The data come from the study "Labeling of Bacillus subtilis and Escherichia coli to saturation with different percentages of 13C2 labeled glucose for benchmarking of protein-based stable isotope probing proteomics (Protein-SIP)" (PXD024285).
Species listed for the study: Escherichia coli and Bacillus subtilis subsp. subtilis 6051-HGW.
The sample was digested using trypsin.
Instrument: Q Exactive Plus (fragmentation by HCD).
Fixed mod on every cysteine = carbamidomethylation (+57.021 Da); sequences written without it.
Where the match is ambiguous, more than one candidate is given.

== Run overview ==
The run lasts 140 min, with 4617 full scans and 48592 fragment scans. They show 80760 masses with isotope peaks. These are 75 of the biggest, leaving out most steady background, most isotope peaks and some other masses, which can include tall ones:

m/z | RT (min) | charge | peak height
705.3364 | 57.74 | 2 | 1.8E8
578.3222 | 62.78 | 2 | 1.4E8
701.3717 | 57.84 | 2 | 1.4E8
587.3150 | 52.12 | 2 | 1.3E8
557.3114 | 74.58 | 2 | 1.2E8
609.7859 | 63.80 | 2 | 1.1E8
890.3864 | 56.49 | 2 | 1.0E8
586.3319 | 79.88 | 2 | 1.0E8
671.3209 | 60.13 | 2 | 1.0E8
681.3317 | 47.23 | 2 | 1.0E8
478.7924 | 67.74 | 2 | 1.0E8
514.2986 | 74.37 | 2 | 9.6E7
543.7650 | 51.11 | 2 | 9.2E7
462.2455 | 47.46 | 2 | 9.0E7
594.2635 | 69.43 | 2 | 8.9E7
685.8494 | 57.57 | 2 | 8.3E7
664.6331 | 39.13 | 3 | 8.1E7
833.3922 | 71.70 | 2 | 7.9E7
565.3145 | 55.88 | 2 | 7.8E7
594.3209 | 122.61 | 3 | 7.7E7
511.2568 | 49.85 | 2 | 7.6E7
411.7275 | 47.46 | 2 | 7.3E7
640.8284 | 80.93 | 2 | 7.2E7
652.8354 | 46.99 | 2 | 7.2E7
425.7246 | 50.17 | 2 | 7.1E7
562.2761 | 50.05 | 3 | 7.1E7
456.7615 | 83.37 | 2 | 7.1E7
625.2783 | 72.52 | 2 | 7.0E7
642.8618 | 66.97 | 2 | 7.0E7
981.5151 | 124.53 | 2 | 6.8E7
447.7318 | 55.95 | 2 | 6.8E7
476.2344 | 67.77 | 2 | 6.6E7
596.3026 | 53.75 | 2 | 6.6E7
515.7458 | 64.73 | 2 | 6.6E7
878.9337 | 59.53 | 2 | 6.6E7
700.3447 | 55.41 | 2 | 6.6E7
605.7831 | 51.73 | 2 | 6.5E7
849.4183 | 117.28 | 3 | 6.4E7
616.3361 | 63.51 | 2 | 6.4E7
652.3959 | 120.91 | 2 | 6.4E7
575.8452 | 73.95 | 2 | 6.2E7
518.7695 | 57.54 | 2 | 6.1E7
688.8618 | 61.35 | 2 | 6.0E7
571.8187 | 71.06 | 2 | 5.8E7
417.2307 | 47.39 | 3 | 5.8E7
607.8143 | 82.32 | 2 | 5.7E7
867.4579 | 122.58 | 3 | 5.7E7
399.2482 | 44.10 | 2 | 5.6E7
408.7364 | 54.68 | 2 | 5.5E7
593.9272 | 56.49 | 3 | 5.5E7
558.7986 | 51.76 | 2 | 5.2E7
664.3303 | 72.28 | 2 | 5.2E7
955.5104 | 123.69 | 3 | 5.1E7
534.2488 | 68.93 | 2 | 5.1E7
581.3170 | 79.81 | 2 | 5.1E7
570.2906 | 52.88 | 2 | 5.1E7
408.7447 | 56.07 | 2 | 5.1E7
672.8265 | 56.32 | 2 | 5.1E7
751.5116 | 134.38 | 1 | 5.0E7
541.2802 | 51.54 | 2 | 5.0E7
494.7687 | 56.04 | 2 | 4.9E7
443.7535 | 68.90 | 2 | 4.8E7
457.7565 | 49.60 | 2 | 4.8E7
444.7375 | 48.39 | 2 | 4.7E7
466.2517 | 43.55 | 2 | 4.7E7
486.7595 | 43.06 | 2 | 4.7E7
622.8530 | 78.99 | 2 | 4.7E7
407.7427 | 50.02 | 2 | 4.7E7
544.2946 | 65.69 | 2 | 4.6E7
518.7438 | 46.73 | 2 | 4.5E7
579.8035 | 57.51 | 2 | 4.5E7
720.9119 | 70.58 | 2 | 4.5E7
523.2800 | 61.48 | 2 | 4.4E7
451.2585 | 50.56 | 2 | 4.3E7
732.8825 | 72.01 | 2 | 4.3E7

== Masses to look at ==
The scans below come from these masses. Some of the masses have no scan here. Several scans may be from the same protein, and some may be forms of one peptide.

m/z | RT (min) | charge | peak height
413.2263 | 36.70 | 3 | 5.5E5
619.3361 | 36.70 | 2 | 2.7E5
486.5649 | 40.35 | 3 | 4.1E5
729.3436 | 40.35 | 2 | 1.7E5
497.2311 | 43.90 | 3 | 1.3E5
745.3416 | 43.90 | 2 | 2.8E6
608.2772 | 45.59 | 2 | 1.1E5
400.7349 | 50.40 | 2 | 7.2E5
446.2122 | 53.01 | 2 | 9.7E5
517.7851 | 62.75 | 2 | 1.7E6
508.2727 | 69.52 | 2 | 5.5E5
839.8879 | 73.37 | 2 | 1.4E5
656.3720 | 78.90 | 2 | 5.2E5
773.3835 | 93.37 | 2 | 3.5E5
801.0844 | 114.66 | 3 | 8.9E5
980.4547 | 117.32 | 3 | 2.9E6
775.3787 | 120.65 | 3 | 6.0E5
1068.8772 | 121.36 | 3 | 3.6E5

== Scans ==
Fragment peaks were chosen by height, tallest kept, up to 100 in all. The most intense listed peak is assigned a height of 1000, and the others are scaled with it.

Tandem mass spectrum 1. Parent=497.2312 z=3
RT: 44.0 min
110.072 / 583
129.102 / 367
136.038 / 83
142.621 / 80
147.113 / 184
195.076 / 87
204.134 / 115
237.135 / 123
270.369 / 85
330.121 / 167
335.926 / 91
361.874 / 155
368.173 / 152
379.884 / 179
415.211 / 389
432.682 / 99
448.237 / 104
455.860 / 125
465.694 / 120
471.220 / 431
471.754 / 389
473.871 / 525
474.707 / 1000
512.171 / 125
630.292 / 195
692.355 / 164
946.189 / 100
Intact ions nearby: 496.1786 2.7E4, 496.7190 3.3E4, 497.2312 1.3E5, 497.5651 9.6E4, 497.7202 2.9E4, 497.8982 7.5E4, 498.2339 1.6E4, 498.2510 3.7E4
Putative peptide: [+42.0106]-STSDDIHNTTATGK (0.90)
From: Catalase-peroxidase 1 (katG1, Q7A978) (or a close relative)
Fragment annotation: 110.072 (imm(H)), 129.102 (y1-H2O+), 147.113 (y1+), 204.134 (y2+), 415.211 (y8++), 471.754 (y9++), 630.292 (y12++), 692.355 (y7+)

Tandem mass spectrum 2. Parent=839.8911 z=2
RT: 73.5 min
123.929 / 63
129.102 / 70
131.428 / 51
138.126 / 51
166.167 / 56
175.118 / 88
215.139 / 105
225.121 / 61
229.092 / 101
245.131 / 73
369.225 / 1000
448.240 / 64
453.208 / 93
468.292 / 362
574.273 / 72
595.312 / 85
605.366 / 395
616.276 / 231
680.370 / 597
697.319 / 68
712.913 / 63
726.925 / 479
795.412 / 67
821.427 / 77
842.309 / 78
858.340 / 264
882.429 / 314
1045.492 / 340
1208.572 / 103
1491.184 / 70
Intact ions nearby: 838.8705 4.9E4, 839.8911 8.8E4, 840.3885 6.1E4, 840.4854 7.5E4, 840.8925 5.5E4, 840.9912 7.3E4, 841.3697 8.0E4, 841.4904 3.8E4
Putative peptide: ELGGNYYSDPDVPPR (0.99)
From: Ribosomal protein uL16 3-hydroxylase (roxA, P27431)
Fragment annotation: 175.118 (y1+), 215.139 (a2+), 225.121 (b2-H2O+), 229.092 (GGN internal), 369.225 (y3+), 453.208 (b5-H2O+), 468.292 (y4+), 616.276 (b6-H2O+), 680.370 (y6+), 882.429 (y8+), 1045.492 (y9+)

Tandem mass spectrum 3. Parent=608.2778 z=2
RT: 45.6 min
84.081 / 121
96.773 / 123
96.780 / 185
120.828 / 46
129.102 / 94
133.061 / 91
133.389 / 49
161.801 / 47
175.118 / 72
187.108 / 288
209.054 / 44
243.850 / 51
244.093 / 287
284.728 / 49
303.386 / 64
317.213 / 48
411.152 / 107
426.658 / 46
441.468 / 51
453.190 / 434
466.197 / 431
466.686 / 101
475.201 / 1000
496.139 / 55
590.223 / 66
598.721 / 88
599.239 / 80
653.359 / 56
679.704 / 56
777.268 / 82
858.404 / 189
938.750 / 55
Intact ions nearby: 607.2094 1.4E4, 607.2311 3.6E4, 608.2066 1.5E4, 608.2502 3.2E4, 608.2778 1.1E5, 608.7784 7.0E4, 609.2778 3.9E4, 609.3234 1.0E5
Putative peptide: none found

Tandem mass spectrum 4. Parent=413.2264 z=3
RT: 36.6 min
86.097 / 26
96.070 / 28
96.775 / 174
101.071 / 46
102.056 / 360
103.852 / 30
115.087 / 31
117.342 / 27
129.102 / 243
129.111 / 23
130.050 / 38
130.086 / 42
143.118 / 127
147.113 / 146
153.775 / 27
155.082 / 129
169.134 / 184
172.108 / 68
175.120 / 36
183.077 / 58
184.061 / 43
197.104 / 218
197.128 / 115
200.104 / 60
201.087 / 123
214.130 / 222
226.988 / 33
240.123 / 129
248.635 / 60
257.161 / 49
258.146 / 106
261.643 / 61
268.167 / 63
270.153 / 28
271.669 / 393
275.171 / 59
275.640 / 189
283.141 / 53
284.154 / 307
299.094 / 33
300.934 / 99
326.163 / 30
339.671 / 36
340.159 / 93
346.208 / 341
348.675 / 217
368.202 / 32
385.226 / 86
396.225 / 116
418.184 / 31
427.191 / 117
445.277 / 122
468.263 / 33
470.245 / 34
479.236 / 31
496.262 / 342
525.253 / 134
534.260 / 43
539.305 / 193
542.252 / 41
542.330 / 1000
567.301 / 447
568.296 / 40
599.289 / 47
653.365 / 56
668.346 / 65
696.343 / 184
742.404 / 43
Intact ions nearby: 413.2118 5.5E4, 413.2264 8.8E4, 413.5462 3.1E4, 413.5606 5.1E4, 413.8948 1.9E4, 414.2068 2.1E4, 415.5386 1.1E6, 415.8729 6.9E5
Putative peptide: GRPGQAEPVAQK (0.99)
From: HTH-type transcriptional repressor AllR (allR, P0ACN6)
Fragment annotation: 101.071 (imm(Q)), 102.056 (imm(E)), 129.102 (y1-H2O+), 130.086 (y1-NH3+), 147.113 (y1+), 155.082 (PG internal), 169.134 (PV-CO internal), 172.108 (QA-CO internal), 183.077 (AE-H2O internal), 197.104 (b2-NH3+), 197.128 (PV internal), 200.104 (QA internal), 201.087 (AE internal), 214.130 (b2+), 240.123 (b5-NH3++), 248.635 (b5++), 257.161 (y2-H2O+), 258.146 (y2-NH3+), 268.167 (PVA internal), 271.669 (y5++), 275.171 (y2+), 275.640 (b6-NH3++), 283.141 (PGQ internal), 284.154 (b6++), 339.671 (b7-H2O++), 340.159 (b7-NH3++), 346.208 (y3+), 348.675 (b7++), 368.202 (b4+), 396.225 (PVAQ internal), 445.277 (y4+), 479.236 (b5-NH3+), 496.262 (b5+), 539.305 (a6+), 542.330 (y5+), 567.301 (b6+), 653.365 (y6-H2O+), 668.346 (a7+), 696.343 (b7+), 742.404 (y7+)

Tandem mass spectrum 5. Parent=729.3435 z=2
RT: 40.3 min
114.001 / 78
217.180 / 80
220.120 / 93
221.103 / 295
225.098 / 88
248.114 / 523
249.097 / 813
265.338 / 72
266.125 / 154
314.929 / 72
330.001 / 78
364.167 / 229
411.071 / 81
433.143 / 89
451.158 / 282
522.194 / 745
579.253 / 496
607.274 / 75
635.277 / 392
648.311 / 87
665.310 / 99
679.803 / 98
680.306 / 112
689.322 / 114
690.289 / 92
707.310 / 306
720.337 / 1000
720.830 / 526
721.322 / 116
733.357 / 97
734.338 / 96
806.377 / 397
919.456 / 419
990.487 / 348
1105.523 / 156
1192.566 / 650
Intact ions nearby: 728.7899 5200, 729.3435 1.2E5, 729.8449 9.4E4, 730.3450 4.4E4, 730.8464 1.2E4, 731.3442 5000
Putative peptide: QHSDALVQSQGCK (0.99)
From: Uncharacterized HTH-type transcriptional regulator YdcI (ydcI, P77171)
Fragment annotation: 225.098 (HS internal), 248.114 (b2-H2O+), 249.097 (b2-NH3+), 266.125 (b2+), 364.167 (y3+), 451.158 (b4-NH3+), 522.194 (b5-NH3+), 579.253 (y5+), 635.277 (b6-NH3+), 665.310 (y12++), 690.289 (y6-NH3+), 707.310 (y6+), 720.337 (precursor-H2O++), 720.830 (precursor-NH3++), 733.357 (b7-H2O+), 734.338 (b7-NH3+), 806.377 (y7+), 919.456 (y8+), 990.487 (y9+), 1105.523 (y10+), 1192.566 (y11+)

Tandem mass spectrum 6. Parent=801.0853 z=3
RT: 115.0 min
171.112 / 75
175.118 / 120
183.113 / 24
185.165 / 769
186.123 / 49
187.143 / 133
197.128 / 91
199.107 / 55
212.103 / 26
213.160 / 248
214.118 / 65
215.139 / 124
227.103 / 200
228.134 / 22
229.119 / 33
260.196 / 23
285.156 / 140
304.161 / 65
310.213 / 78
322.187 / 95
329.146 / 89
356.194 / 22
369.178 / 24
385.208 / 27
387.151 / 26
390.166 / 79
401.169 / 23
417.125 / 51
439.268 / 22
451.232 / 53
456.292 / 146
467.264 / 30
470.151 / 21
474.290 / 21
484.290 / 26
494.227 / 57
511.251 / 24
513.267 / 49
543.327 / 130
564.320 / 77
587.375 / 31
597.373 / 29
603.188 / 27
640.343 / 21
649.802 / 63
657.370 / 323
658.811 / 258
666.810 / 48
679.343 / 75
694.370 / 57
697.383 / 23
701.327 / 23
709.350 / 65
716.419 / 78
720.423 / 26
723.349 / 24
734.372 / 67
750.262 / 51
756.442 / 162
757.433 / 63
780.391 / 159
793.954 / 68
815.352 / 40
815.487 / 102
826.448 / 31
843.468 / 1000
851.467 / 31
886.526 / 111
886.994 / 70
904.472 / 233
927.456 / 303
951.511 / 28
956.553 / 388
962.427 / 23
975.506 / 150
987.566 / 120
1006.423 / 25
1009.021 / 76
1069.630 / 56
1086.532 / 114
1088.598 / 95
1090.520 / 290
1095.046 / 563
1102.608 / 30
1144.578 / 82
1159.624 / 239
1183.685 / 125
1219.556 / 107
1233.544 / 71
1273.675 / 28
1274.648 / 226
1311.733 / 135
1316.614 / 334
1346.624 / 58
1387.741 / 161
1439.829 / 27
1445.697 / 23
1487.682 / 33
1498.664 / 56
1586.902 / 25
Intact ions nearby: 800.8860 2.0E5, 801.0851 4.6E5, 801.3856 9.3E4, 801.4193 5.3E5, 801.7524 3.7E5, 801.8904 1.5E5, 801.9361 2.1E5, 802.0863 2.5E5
Putative peptide: IVGDDEADFKQNLISVNSPIAR (0.99)
From: Transcription elongation factor GreA (greA, P0A6W7)
Fragment annotation: 175.118 (y1+), 185.165 (a2+), 186.123 (VN-CO internal), 213.160 (b2+), 214.118 (VN internal), 228.134 (NL internal), 356.194 (QNL internal), 385.208 (b4+), 387.151 (VGDD internal), 417.125 (GDDE internal), 439.268 (y4-NH3+), 456.292 (y4+), 484.290 (KQNL internal), 543.327 (y5+), 640.343 (y6-NH3+), 657.370 (y6+), 666.810 (b12++), 720.423 (y13++), 723.349 (b13++), 756.442 (y7+), 793.954 (y14++), 815.352 (b8+), 826.448 (y8-NH3+), 843.468 (y8+), 851.467 (y15++), 886.994 (y16++), 951.511 (y17++), 956.553 (y9+), 962.427 (b9+), 1009.021 (y18++), 1069.630 (y10+), 1086.532 (y20-NH3++), 1090.520 (b10+), 1095.046 (y20++), 1144.578 (y21++), 1183.685 (y11+), 1311.733 (y12+), 1439.829 (y13+), 1445.697 (b13+), 1586.902 (y14+)

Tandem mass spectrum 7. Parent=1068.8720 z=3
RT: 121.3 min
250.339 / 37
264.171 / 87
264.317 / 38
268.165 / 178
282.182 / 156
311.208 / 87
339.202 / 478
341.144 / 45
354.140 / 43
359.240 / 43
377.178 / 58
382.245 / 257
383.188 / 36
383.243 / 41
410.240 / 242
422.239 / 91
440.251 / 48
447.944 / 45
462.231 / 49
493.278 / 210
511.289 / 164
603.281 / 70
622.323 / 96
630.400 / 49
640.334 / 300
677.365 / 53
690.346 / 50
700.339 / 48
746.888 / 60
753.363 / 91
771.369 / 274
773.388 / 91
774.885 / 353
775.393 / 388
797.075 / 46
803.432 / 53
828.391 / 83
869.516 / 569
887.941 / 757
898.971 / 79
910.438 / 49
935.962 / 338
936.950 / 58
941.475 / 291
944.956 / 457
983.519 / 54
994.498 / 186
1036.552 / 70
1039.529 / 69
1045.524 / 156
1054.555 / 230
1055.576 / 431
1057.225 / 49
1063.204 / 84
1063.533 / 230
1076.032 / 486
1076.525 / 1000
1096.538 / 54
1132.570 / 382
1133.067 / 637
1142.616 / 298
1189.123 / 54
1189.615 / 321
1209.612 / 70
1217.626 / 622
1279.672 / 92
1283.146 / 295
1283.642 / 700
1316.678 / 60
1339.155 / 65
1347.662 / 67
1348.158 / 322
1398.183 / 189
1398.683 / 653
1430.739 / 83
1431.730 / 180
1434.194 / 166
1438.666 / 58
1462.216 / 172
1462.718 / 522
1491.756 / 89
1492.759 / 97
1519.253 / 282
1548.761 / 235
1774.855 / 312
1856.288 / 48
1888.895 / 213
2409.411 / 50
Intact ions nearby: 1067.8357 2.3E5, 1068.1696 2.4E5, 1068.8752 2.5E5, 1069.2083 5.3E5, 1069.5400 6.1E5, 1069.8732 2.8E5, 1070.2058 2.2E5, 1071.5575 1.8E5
Putative peptide: APLGATEMGLIYVNPEGPDHSGEPLSAAAAIR (0.99)
From: Catalase-peroxidase 1 (katG1, Q7A978) (or a close relative)
Fragment annotation: 264.171 (b3-H2O+), 268.165 (PLG internal), 282.182 (b3+), 311.208 (a4+), 339.202 (b4+), 341.144 (NPE internal), 359.240 (y3+), 382.245 (a5+), 410.240 (b5+), 440.251 (PLGAT internal), 493.278 (b6-H2O+), 511.289 (b6+), 622.323 (b7-H2O+), 640.334 (b7+), 753.363 (b8-H2O+), 771.369 (b8+), 774.885 (y16++), 775.393 (y16++ 13C), 828.391 (b9+), 869.516 (y9+), 887.941 (y18++), 935.962 (y19-H2O++), 941.475 (b10+), 944.956 (y19++), 994.498 (y20++), 1036.552 (b11-H2O+), 1054.555 (b11+), 1055.576 (y11+), 1063.204 (precursor-NH3+++), 1063.533 (precursor-NH3+++ 13C), 1076.032 (y21++), 1076.525 (y21++ 13C), 1132.570 (y22++), 1133.067 (y22++ 13C), 1142.616 (y12+), 1189.123 (y23++), 1217.626 (b12+), 1279.672 (y13+), 1283.146 (y25++), 1283.642 (y25++ 13C), 1316.678 (b13+), 1339.155 (y26-NH3++), 1347.662 (y26++), 1398.183 (y27++), 1430.739 (b14+), 1462.216 (y29++), 1462.718 (y29++ 13C), 1491.756 (y15+), 1492.759 (y15+ 13C), 1548.761 (y16+), 1774.855 (y18+), 1888.895 (y19+)

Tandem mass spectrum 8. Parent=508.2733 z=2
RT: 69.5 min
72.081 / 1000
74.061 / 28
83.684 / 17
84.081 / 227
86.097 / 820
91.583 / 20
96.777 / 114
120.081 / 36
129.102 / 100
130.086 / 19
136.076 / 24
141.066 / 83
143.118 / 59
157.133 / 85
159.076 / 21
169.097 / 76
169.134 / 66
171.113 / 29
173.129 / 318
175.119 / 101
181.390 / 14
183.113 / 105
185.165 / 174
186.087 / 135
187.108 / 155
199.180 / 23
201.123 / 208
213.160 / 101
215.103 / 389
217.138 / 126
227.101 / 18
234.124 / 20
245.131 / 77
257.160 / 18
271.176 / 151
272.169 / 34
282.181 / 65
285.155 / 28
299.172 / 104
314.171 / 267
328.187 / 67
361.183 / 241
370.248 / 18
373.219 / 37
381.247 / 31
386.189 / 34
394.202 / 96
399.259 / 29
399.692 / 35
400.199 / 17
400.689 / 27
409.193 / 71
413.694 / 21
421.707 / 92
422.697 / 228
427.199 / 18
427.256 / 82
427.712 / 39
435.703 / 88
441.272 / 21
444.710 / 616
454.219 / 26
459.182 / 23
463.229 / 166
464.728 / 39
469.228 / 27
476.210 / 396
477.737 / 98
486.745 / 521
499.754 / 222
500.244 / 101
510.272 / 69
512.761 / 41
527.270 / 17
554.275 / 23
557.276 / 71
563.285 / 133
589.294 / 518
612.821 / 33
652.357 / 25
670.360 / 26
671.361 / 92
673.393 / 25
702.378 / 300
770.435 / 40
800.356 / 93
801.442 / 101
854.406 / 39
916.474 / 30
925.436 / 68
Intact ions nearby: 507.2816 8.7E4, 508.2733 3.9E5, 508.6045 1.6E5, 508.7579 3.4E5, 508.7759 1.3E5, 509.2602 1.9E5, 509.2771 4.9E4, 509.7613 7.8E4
Putative peptide: VLDVLDGER (0.99)
From: Uncharacterized protein (QL281_22425, A0AAQ3IJH4, Bacillus subtilis)
Fragment annotation: 72.081 (imm(V)), 86.097 (imm(L/I)), 175.119 (y1+), 185.165 (a2+), 213.160 (b2+), 328.187 (b3+), 361.183 (y3+), 399.259 (a4+), 427.256 (b4+), 441.272 (LDVL internal), 459.182 (y4-NH3+), 476.210 (y4+), 589.294 (y5+), 916.474 (y8+)

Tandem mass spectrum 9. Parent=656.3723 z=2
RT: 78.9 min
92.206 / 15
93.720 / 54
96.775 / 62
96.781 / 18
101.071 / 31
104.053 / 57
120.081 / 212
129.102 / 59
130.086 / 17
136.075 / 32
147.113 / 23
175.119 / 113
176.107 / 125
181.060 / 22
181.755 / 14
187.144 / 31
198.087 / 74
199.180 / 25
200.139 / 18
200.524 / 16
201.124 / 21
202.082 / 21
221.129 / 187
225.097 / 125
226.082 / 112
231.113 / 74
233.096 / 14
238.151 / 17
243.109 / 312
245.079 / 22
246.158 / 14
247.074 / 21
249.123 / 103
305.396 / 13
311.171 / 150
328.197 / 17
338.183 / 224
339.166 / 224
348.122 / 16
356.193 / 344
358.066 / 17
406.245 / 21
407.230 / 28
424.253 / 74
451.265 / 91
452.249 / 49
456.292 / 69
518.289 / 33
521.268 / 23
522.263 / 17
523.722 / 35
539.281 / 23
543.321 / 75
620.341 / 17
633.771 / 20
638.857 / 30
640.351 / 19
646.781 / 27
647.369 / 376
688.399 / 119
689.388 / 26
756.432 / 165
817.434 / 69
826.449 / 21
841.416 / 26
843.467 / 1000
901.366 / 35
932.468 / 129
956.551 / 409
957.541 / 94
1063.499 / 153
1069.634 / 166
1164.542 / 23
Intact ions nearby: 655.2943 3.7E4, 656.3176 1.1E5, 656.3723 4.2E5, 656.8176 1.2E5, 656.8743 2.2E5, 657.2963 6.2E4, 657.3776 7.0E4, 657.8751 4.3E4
Relative to scan 6, this peptide measures about 1089.50 Da lighter. Recurring here: scan 6's y1+, y4+, y5+, y7+, y8+, y9+ and y10+. Moved by the same mass: that scan's b13+ to 356.193 (b3+ here).
Putative peptide: QNLISVNSPIAR (0.99)
From: Transcription elongation factor GreA (greA, P0A6W7)
Fragment annotation: 101.071 (a1+), 175.119 (y1+), 201.124 (IS internal), 202.082 (NS internal), 225.097 (b2-H2O+), 226.082 (b2-NH3+), 243.109 (b2+), 246.158 (y2+), 328.197 (a3+), 338.183 (b3-H2O+), 339.166 (b3-NH3+), 356.193 (b3+), 451.265 (b4-H2O+), 452.249 (b4-NH3+), 456.292 (y4+), 539.281 (b5-NH3+), 543.321 (y5+), 647.369 (precursor-H2O++), 756.432 (y7+), 843.467 (y8+), 956.551 (y9+), 1069.634 (y10+)

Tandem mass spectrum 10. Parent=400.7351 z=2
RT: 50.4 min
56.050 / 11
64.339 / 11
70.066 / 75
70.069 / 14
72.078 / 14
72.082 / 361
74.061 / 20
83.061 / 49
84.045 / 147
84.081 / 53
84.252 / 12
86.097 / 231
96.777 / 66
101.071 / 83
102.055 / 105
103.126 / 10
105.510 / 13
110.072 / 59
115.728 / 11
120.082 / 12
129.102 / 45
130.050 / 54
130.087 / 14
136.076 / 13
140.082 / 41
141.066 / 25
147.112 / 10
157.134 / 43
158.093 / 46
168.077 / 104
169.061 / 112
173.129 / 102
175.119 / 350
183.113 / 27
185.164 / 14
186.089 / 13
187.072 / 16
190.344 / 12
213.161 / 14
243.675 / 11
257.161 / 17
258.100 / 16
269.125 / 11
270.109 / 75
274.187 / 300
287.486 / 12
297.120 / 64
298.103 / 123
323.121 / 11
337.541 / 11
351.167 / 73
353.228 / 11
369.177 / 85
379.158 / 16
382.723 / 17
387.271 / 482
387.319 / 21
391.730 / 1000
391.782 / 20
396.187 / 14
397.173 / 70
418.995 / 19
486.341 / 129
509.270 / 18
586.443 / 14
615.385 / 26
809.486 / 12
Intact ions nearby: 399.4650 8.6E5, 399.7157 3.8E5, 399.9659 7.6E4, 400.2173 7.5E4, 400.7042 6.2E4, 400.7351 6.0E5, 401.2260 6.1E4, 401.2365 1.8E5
Putative peptide: QGEVLVR (0.99)
From: Ribosomal protein uL16 3-hydroxylase (roxA, P27431)
Fragment annotation: 72.082 (imm(V)), 84.045 (imm(E-H2O)), 86.097 (imm(L/I)), 101.071 (a1+), 102.055 (imm(E)), 158.093 (a2+), 168.077 (b2-H2O+), 169.061 (b2-NH3+), 175.119 (y1+), 185.164 (VL-CO internal), 186.089 (b2+), 187.072 (GE internal), 213.161 (VL internal), 243.675 (y4++), 257.161 (y2-NH3+), 274.187 (y2+), 297.120 (b3-H2O+), 298.103 (b3-NH3+), 387.271 (y3+), 391.730 (precursor-H2O++), 396.187 (b4-H2O+), 397.173 (b4-NH3+), 486.341 (y4+), 509.270 (b5-H2O+), 615.385 (y5+)

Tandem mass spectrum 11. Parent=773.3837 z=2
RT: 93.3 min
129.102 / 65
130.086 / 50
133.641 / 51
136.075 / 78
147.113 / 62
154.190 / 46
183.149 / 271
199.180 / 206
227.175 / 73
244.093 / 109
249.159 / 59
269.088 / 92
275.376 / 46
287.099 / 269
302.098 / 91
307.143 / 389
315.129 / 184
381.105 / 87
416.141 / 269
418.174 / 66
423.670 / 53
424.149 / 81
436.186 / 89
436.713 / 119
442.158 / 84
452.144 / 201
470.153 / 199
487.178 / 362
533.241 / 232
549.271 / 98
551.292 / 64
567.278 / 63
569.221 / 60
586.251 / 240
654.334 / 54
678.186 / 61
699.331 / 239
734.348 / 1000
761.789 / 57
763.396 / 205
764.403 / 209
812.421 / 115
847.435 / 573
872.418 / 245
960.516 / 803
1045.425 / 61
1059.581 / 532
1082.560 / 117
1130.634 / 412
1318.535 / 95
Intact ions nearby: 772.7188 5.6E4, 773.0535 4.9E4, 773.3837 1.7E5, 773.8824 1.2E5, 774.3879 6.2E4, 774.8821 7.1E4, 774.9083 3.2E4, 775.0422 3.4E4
Putative peptide: N[+0.9840]GNEAVLIGQLECK (0.75); NGN[+0.9840]EAVLIGQLECK (0.20)
Positional isomers that this scan does not fully resolve.
From: HTH-type transcriptional repressor AllR (allR, P0ACN6)
Fragment annotation under the best match: 129.102 (y1-H2O+), 130.086 (y1-NH3+), 147.113 (y1+), 199.180 (LI-CO internal), 227.175 (LI internal), 244.093 (NE internal), 269.088 (b3-H2O+), 287.099 (b3+), 307.143 (y2+), 315.129 (NEA internal), 416.141 (b4+), 418.174 (y3-H2O+), 436.186 (y3+), 470.153 (b5-NH3+), 487.178 (b5+), 549.271 (y4+), 569.221 (b6-NH3+), 586.251 (b6+), 699.331 (b7+), 734.348 (y6+), 812.421 (b8+), 847.435 (y7+), 960.516 (y8+), 1059.581 (y9+), 1130.634 (y10+)

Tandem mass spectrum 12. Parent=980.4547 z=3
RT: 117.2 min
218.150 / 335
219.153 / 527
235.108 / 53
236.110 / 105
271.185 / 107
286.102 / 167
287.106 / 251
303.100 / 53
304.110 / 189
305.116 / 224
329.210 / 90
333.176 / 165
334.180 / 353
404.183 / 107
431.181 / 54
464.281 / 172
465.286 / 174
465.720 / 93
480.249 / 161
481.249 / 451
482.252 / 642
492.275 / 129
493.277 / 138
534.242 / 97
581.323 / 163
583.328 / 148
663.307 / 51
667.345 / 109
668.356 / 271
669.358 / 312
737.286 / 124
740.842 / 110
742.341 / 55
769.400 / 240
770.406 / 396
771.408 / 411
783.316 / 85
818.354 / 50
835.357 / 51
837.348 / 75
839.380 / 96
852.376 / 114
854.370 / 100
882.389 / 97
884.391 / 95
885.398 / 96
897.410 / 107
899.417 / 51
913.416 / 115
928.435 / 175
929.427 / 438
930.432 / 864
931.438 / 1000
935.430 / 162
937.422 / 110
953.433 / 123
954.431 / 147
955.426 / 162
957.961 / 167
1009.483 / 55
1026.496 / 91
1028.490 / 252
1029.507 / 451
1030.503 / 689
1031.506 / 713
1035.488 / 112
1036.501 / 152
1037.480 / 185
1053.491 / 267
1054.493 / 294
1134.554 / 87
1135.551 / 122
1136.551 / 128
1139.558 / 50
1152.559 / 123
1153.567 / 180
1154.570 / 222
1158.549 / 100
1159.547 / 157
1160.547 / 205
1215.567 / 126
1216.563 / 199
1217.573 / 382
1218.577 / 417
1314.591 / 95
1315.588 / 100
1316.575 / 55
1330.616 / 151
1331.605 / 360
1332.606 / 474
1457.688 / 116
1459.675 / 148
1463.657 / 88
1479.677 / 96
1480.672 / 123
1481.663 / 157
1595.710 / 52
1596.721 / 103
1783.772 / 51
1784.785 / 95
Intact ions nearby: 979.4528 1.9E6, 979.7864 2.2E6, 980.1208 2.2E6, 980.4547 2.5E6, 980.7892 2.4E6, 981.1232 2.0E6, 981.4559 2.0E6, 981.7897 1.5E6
Putative peptide: unassigned

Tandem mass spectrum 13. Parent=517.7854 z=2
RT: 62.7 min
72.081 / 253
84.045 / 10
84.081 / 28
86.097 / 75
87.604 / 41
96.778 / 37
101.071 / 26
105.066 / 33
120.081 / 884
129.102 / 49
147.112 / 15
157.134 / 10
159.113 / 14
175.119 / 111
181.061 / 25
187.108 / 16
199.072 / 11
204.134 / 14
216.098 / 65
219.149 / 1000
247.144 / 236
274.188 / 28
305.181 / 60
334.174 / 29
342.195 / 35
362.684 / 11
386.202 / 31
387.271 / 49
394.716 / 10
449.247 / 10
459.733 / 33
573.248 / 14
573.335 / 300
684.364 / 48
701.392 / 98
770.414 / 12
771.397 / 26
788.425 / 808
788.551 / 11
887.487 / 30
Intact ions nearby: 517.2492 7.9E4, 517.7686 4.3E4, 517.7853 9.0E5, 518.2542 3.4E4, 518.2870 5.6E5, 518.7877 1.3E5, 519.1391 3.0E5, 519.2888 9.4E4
Putative peptide: FVSQGELVR (0.99)
From: HTH-type transcriptional repressor AllR (allR, P0ACN6)
Fragment annotation: 72.081 (imm(V)), 84.045 (imm(E-H2O)), 86.097 (imm(L/I)), 101.071 (imm(Q)), 120.081 (imm(F)), 159.113 (VS-CO internal), 175.119 (y1+), 187.108 (VS internal), 216.098 (SQ internal), 219.149 (a2+), 247.144 (b2+), 274.188 (y2+), 334.174 (b3+), 342.195 (y6-H2O++), 386.202 (y7-NH3++), 387.271 (y3+), 394.716 (y7++), 573.335 (y5+), 684.364 (y6-NH3+), 701.392 (y6+), 770.414 (y7-H2O+), 771.397 (y7-NH3+), 788.425 (y7+), 887.487 (y8+)

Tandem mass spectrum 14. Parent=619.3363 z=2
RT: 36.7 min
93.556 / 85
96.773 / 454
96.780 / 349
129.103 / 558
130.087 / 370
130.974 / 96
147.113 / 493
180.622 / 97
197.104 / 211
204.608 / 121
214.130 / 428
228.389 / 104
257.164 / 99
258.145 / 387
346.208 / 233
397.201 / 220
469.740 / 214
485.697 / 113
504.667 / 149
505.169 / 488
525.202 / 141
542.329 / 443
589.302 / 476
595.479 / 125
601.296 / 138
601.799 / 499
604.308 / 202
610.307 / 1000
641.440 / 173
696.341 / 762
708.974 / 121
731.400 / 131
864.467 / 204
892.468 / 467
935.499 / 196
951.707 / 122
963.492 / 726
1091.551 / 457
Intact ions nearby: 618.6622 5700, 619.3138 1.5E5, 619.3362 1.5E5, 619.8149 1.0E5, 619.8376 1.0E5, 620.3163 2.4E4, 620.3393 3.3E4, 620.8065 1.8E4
Same neutral mass as scan 4, in a different charge state and at about the same time. The peaks in common include that scan's b2+, b7+, y1+, y3+ and y5+.
Putative peptide: GRPGQAEPVAQK (0.99)
From: HTH-type transcriptional repressor AllR (allR, P0ACN6)
Fragment annotation: 129.103 (y1-H2O+), 130.087 (y1-NH3+), 147.113 (y1+), 197.104 (b2-NH3+), 214.130 (b2+), 258.145 (y2-NH3+), 346.208 (y3+), 397.201 (b8++), 542.329 (y5+), 696.341 (b7+), 864.467 (a9+), 892.468 (b9+), 935.499 (a10+), 963.492 (b10+), 1091.551 (b11+)

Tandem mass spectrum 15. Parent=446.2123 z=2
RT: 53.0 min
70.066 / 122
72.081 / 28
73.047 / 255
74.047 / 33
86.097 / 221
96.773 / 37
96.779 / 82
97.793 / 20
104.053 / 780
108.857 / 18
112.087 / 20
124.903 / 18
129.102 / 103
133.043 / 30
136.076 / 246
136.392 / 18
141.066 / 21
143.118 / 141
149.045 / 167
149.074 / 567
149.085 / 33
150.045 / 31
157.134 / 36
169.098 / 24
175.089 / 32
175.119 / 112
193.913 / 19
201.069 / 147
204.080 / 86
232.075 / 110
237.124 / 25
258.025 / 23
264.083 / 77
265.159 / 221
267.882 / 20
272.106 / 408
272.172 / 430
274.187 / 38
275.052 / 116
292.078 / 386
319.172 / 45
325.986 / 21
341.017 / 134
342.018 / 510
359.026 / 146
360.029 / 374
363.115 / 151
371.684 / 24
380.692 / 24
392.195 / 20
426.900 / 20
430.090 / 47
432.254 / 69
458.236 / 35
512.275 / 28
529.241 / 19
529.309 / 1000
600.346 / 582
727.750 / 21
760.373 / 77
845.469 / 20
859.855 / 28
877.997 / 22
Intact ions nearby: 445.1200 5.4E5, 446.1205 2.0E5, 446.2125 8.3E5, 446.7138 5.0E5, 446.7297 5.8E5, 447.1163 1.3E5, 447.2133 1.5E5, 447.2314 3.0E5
Putative peptide: MCAPLGSR (0.99)
From: HTH-type transcriptional repressor AllR (allR, P0ACN6)
Fragment annotation: 70.066 (imm(P)), 86.097 (imm(L/I)), 104.053 (imm(M)), 112.087 (imm(R-NH3)), 133.043 (imm(C(cam))), 169.098 (AP internal), 175.119 (y1+), 204.080 (CA-CO internal), 232.075 (CA internal), 264.083 (a2+), 265.159 (y5++), 292.078 (b2+), 319.172 (y3+), 363.115 (b3+), 371.684 (y7-H2O++), 380.692 (y7++), 432.254 (y4+), 529.309 (y5+), 600.346 (y6+), 760.373 (y7+)

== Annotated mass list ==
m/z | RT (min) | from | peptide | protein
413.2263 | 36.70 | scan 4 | GRPGQAEPVAQK | allR
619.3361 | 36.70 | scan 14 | GRPGQAEPVAQK | allR
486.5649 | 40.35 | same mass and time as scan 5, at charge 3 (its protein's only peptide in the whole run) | QHSDALVQSQGCK | ydcI (rests on one peptide)
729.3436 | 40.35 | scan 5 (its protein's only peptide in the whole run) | QHSDALVQSQGCK | ydcI (rests on one peptide)
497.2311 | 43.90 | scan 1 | [+42.0106]-STSDDIHNTTATGK | katG1 (or a close relative)
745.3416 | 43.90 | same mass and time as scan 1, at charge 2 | [+42.0106]-STSDDIHNTTATGK | katG1 (or a close relative)
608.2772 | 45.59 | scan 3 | unlabelled | -
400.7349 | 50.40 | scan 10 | QGEVLVR | roxA
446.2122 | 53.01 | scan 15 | MCAPLGSR | allR
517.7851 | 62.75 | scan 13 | FVSQGELVR | allR
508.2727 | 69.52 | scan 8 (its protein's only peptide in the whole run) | VLDVLDGER | Uncharacterized protein (A0AAQ3IJH4) (rests on one peptide)
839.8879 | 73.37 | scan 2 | ELGGNYYSDPDVPPR | roxA
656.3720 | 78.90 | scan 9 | QNLISVNSPIAR | greA
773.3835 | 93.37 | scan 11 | N[+0.9840]GNEAVLIGQLECK (site uncertain) | allR
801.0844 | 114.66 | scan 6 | IVGDDEADFKQNLISVNSPIAR | greA
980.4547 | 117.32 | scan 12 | unlabelled | -
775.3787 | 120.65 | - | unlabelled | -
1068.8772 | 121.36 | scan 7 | APLGATEMGLIYVNPEGPDHSGEPLSAAAAIR | katG1 (or a close relative)

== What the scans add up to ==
- Scans 1 and 7: 2 peptides of Catalase-peroxidase 1 (katG1, Q7A978). These scans cover residues 2-15 and 215-246 of its 726 residues. Each could also come from a close relative.
- Scans 2 and 10: 2 peptides of Ribosomal protein uL16 3-hydroxylase (roxA, P27431). These scans cover residues 222-236 and 299-305 of its 373 residues.
- Scans 4, 11, 13, 14 and 15: 4 peptides of HTH-type transcriptional repressor AllR (allR, P0ACN6). These scans cover residues 8-19, 123-136, 141-148 and 247-255 of its 271 residues.
- Scans 6 and 9: 2 peptides of Transcription elongation factor GreA (greA, P0A6W7). These scans cover residues 107-128 of its 158 residues.